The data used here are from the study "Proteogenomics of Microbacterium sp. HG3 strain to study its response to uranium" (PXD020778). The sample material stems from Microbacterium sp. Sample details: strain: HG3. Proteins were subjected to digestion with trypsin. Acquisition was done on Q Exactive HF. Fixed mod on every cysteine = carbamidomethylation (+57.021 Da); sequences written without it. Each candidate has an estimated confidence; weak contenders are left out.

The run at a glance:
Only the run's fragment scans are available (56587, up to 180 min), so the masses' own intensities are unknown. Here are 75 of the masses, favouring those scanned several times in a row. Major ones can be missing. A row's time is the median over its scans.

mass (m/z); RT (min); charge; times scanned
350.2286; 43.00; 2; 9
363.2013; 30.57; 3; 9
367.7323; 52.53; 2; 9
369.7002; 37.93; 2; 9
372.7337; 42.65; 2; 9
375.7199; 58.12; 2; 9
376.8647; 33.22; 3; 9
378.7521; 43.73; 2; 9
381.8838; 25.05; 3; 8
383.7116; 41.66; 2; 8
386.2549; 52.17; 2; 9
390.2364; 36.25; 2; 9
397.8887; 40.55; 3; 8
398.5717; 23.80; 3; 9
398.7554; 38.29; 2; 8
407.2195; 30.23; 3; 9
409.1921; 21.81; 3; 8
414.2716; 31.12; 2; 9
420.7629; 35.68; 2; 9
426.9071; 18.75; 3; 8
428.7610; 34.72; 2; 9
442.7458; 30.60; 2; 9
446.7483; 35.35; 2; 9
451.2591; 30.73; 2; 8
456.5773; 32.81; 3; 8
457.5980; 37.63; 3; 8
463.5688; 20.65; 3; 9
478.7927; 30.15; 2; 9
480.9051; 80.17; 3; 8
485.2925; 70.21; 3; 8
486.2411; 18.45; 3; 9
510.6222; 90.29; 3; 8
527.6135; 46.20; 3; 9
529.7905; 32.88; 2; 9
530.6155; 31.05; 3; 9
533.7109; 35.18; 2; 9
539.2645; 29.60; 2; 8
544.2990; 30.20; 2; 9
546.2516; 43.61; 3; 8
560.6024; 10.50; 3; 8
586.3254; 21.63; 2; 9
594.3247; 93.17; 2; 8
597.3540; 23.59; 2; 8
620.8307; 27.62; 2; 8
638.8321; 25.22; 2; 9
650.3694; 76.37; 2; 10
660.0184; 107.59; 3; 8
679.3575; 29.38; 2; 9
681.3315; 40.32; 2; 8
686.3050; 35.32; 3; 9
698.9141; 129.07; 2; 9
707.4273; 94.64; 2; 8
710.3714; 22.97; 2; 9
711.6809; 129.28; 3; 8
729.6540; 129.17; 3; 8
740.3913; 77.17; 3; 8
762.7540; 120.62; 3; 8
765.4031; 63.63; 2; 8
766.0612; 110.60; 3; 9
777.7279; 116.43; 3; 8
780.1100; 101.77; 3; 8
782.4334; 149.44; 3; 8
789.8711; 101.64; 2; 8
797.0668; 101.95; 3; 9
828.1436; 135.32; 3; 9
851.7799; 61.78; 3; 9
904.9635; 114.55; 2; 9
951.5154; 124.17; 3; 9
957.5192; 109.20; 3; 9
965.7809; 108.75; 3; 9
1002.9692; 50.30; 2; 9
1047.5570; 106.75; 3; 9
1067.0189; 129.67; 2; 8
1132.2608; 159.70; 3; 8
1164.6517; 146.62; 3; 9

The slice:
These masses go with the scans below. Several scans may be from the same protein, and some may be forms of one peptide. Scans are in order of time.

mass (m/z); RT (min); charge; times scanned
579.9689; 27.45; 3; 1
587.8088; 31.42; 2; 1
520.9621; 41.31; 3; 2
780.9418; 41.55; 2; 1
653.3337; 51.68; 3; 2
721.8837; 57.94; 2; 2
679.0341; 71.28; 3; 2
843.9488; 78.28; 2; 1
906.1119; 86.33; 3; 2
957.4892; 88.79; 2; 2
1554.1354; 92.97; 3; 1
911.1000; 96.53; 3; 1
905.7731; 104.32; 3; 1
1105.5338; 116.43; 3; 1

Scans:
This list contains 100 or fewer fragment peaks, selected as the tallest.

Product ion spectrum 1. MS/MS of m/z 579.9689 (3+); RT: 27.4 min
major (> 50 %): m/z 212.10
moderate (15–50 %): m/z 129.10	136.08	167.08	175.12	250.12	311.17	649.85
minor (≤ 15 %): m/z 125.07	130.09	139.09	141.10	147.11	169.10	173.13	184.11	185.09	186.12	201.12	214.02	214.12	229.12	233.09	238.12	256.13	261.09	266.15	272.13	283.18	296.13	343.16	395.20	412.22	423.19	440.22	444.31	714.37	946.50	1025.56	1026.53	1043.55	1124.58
Best match: PNVEPSAPASAASDLRR (90%)
Peaks accounted for: 175.12 y1, 444.31 y3, 946.50 y9, 1043.55 y10, 649.85 y13(2+), 714.37 y14(2+), 212.10 b2, 311.17 b3, 440.22 b4, 1025.56 y10-18, 1026.53 y10-17, 423.19 b4-17, 184.11 a2, 283.18 a3, 412.22 a4, 141.10 int(AP-28), 167.08 int(PS-18), 169.10 int(AP), 185.09 int(PS), 186.12 int(NV-28), 201.12 int(VE-28), 214.12 int(NV), 229.12 int(VE), 238.12 int(PSA-18), 256.13 int(PSA), 343.16 int(NVE)

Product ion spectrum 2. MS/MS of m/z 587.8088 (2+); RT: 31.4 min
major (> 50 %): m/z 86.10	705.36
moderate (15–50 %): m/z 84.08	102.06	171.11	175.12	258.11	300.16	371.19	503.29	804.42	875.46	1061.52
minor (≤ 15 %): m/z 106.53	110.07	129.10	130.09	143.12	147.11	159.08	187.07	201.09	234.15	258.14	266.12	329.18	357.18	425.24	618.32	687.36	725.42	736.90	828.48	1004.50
Best match: IGEAVSDASGLR (99%)
Peaks accounted for: 175.12 y1, 503.29 y5, 618.32 y6, 705.36 y7, 804.42 y8, 875.46 y9, 1004.50 y10, 1061.52 y11, 171.11 b2, 300.16 b3, 371.19 b4, 143.12 a2, 159.08 int(AS), 187.07 int(GE), 201.09 int(EA), 258.11 int(GEA), 329.18 int(ASGL), 357.18 int(GEAV), 86.10 imm L/I, 102.06 imm E

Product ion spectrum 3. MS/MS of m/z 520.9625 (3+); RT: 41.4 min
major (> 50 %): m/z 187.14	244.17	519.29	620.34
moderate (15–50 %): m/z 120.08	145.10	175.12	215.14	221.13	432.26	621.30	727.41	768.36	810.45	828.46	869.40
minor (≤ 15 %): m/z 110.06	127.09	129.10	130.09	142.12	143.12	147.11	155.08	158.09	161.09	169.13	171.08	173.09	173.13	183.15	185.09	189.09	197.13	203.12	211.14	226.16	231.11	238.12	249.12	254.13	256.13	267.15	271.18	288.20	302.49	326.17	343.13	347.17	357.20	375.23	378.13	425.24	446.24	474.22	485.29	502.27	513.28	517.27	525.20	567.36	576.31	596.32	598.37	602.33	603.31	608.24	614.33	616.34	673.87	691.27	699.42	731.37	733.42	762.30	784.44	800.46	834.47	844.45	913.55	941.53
Best match: TINRLETITSGSIR (99%)
Peaks accounted for: 175.12 y1, 288.20 y2, 375.23 y3, 432.26 y4, 519.29 y5, 620.34 y6, 733.42 y7, 834.47 y8, 673.87 y12(2+), 215.14 b2, 485.29 b4, 598.37 b5, 727.41 b6, 828.46 b7, 941.53 b8, 158.09 y1-17, 271.18 y2-17, 502.27 y5-17, 602.33 y6-18, 603.31 y6-17, 197.13 b2-18, 810.45 b7-18, 513.28 b9-17(2+), 187.14 a2, 800.46 a7, 161.09 int(TS-28), 171.08 int(TS-18), 189.09 int(TS)

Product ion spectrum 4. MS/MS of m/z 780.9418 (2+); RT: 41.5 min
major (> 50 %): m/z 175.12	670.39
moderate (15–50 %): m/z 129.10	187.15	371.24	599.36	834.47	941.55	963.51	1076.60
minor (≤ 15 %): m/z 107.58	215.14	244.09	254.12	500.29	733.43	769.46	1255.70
The same neutral mass as scan 3, at another charge and at about the same time. The peaks in common include scan 3's b2, y1, y7 and y8.
Best match: TINRLETITSGSIR (99%)
Peaks accounted for: 175.12 y1, 733.43 y7, 834.47 y8, 963.51 y9, 1076.60 y10, 215.14 b2, 941.55 b8, 187.15 a2, 500.29 int(RLET)

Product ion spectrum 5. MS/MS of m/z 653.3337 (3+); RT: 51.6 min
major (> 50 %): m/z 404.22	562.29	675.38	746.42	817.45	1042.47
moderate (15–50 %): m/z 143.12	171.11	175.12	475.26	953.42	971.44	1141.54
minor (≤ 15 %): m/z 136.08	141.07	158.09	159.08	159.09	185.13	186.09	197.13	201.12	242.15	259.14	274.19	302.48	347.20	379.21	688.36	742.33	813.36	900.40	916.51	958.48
Best match: ANAYGHGAASAAVAALSAGATR (99%)
Peaks accounted for: 175.12 y1, 347.20 y3, 404.22 y4, 475.26 y5, 562.29 y6, 675.38 y7, 746.42 y8, 817.45 y9, 186.09 b2, 742.33 b8, 813.36 b9, 900.40 b10, 971.44 b11, 1042.47 b12, 1141.54 b13, 259.14 y2-17, 953.42 b11-18, 158.09 a2, 141.07 int(AS-18), 143.12 int(AV-28), 159.08 int(AS), 171.11 int(AV), 185.13 int(AL), 201.12 int(LS), 242.15 int(AAV), 136.08 imm Y

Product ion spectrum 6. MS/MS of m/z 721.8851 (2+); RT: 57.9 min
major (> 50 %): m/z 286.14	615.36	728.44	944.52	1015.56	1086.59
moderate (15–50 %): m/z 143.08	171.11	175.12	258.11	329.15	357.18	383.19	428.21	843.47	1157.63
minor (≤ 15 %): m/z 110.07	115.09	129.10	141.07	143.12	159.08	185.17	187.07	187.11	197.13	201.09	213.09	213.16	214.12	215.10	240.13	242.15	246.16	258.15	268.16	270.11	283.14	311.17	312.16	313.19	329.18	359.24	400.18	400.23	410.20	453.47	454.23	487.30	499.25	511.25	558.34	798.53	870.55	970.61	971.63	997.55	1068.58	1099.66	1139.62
Best match: ADVAAATDLGAQLAR (99%)
From: Uncharacterized protein (MLI01_19970, A0A4Y4B8R6, Microbacterium maritypicum)
Peaks accounted for: 175.12 y1, 246.16 y2, 359.24 y3, 487.30 y4, 558.34 y5, 615.36 y6, 728.44 y7, 843.47 y8, 944.52 y9, 1015.56 y10, 1086.59 y11, 1157.63 y12, 187.07 b2, 286.14 b3, 357.18 b4, 428.21 b5, 499.25 b6, 997.55 y10-18, 1068.58 y11-18, 1139.62 y12-18, 410.20 b5-18, 159.08 a2, 258.15 a3, 329.18 a4, 115.09 int(AA-28), 143.08 int(AA), 143.12 int(VA-28), 171.11 int(VA), 187.11 int(DV-28), 214.12 int(AAA), 215.10 int(DV), 242.15 int(QL), 313.19 int(AQL)

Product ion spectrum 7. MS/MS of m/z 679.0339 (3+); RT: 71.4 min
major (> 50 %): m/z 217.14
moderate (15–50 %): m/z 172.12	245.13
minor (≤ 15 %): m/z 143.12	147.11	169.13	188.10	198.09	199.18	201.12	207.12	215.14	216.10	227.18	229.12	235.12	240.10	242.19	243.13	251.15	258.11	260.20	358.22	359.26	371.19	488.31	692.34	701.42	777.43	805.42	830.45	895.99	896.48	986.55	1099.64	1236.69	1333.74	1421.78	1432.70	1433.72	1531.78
Best match: MLLEQSPHLGVENVEVLK (99%)
Peaks accounted for: 147.11 y1, 260.20 y2, 359.26 y3, 488.31 y4, 701.42 y6, 830.45 y7, 986.55 y9, 1099.64 y10, 1236.69 y11, 1333.74 y12, 895.99 y16(2+), 245.13 b2, 358.22 b3, 242.19 y2-18, 217.14 a2, 188.10 int(QS-28), 198.09 int(QS-18), 199.18 int(LL-28), 201.12 int(VE-28), 207.12 int(PH-28), 215.14 int(LE-28), 216.10 int(QS), 227.18 int(LL), 229.12 int(VE), 235.12 int(PH), 240.10 int(EQ-18), 243.13 int(LE), 251.15 int(HL), 258.11 int(EQ), 371.19 int(LEQ), 896.48 y16(2+) 13C

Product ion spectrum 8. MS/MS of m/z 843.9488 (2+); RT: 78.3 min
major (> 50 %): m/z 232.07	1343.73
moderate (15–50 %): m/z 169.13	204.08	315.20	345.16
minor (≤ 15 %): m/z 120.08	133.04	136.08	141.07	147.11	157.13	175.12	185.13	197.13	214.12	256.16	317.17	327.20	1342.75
Best match: CAIPVDQTVFAGLPAK (90%)
Peaks accounted for: 147.11 y1, 315.20 y3, 1342.75 y13, 232.07 b2, 345.16 b3, 133.04 a1, 204.08 a2, 317.17 a3, 157.13 int(AI-28), 169.13 int(PV-28), 185.13 int(AI), 197.13 int(PV), 120.08 imm F

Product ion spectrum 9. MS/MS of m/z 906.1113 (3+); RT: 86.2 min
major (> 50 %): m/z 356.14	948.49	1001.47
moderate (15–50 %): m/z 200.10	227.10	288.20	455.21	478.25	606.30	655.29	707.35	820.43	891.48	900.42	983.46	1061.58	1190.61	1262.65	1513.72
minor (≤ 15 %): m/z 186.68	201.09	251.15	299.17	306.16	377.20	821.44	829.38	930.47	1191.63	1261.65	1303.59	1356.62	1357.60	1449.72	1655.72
Best match: HIATYDQATPEEVAEIGALTQTAMR (99%)
Peaks accounted for: 306.16 y2, 377.20 y3, 478.25 y4, 606.30 y5, 707.35 y6, 820.43 y7, 891.48 y8, 948.49 y9, 1061.58 y10, 1190.61 y11, 1261.65 y12, 251.15 b2, 829.38 b7, 900.42 b8, 1001.47 b9, 1356.62 b12, 1655.72 b15, 930.47 y9-18, 983.46 b9-18, 200.10 int(QA), 201.09 int(AE), 227.10 int(PE), 356.14 int(PEE), 455.21 int(PEEV), 655.29 int(PEEVAE)

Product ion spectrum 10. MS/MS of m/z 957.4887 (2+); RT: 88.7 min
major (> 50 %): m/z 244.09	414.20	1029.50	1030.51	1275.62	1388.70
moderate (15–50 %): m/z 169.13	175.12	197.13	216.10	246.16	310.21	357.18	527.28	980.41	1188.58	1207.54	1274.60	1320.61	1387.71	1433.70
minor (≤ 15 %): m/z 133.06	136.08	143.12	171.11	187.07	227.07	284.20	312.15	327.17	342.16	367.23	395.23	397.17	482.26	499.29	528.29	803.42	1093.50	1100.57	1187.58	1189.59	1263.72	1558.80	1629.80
Best match: DQLGIISSAPEVEELADK (90%)
Peaks accounted for: 803.42 y7, 1029.50 y9, 1187.58 y11, 1274.60 y12, 1387.71 y13, 244.09 b2, 357.18 b3, 414.20 b4, 527.28 b5, 227.07 b2-17, 397.17 b4-17, 216.10 a2, 499.29 a5, 284.20 int(LGI)

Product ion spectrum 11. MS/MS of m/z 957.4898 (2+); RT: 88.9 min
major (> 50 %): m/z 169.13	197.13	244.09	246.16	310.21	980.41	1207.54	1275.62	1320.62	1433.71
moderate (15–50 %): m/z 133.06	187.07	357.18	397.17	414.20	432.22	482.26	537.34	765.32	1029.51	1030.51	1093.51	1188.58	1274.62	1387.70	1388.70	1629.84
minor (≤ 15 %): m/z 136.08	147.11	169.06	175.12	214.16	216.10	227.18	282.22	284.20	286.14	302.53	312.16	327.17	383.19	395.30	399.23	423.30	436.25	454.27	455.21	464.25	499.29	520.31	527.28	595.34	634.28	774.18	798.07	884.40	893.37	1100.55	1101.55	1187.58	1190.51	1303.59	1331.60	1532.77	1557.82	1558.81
Same precursor as scan 10 and at about the same time. The peaks in common include scan 10's b2, b3, b4, b5, y9, y11, y12 and y13.
Best match: DQLGIISSAPEVEELADK (99%)
Peaks accounted for: 147.11 y1, 1029.51 y9, 1100.55 y10, 1187.58 y11, 1274.62 y12, 1387.70 y13, 1557.82 y15, 244.09 b2, 357.18 b3, 414.20 b4, 527.28 b5, 397.17 b4-17, 216.10 a2, 499.29 a5, 1558.81 y15 13C

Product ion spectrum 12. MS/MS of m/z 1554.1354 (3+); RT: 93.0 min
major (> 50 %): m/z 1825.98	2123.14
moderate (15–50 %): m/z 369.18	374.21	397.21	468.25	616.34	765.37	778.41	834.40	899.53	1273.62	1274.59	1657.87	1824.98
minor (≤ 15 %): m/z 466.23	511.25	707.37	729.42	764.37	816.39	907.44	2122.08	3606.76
Best match: unassigned

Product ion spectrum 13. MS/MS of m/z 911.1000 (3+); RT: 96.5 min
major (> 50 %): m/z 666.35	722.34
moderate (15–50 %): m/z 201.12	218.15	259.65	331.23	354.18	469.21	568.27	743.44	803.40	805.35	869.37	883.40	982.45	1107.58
Best match: SIADGEFPKWDLYVQIM[Oxidation]PYDEAK (60%)
Peaks accounted for: 218.15 y2, 722.34 y6, 869.37 y7, 982.45 y8, 201.12 b2, 803.40 int(PKWDLY)

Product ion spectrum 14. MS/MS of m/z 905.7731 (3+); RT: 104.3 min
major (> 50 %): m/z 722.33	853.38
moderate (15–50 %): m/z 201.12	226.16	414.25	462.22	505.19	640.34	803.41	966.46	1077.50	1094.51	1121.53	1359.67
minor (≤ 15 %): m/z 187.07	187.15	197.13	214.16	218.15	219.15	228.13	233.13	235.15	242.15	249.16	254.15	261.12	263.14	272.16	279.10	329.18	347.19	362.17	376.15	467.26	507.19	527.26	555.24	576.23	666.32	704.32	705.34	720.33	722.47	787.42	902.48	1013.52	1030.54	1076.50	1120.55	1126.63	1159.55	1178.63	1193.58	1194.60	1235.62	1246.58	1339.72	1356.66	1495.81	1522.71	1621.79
Best match: SIADGEFPKWDLYVQIMPYDEAK (99%)
Peaks accounted for: 218.15 y2, 347.19 y3, 462.22 y4, 722.33 y6, 853.38 y7, 966.46 y8, 1094.51 y9, 1193.58 y10, 1356.66 y11, 201.12 b2, 272.16 b3, 720.33 b7, 1246.58 b11, 1359.67 b12, 1522.71 b13, 1621.79 b14, 329.18 y3-18, 704.32 y6-18, 1076.50 y9-18, 1077.50 y9-17, 254.15 b3-18, 555.24 b6-18, 187.07 int(AD), 214.16 int(QI-28), 226.16 int(PK), 228.13 int(VQ), 233.13 int(PY-28), 235.15 int(YV-28), 242.15 int(QI), 261.12 int(PY), 263.14 int(YV), 279.10 int(YD), 376.15 int(PYD), 505.19 int(PYDE), 507.19 int(MPYD), 527.26 int(PKWD), 576.23 int(PYDEA), 640.34 int(PKWDL), 803.41 int(PKWDLY)

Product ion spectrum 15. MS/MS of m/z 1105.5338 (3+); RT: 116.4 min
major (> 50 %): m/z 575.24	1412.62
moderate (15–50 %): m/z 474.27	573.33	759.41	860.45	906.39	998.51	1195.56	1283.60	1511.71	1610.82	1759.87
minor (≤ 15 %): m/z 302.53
Best match: TGITQALETTPFSQ[Deamidated]DVIVGCGDYTWVGLER (30%) or TGITQALETTPFSQDVIVGCGDYTWVGLER selected as M+1 (25%) or TGITQ[Deamidated]ALETTPFSQDVIVGCGDYTWVGLER (5%)
Peaks accounted for, taking the likeliest candidate: 474.27 y4, 573.33 y5, 759.41 y6, 860.45 y7, 1195.56 y10, 1412.62 y12, 1511.71 y13, 998.51 b10-18

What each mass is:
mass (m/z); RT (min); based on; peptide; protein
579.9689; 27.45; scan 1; PNVEPSAPASAASDLRR; -
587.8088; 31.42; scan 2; IGEAVSDASGLR; -
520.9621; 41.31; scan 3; TINRLETITSGSIR; -
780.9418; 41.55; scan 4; TINRLETITSGSIR; -
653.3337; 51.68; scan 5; ANAYGHGAASAAVAALSAGATR; -
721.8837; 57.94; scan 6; ADVAAATDLGAQLAR; Uncharacterized protein (A0A4Y4B8R6)
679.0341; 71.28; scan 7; MLLEQSPHLGVENVEVLK; -
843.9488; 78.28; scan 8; CAIPVDQTVFAGLPAK; -
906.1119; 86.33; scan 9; HIATYDQATPEEVAEIGALTQTAMR; -
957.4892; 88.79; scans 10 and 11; DQLGIISSAPEVEELADK; -
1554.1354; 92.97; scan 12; unknown; -
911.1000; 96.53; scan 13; SIADGEFPKWDLYVQIM[Oxidation]PYDEAK (uncertain); -
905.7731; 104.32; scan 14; SIADGEFPKWDLYVQIMPYDEAK; -
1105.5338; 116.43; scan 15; TGITQALETTPFSQ[Deamidated]DVIVGCGDYTWVGLER (only a guess); -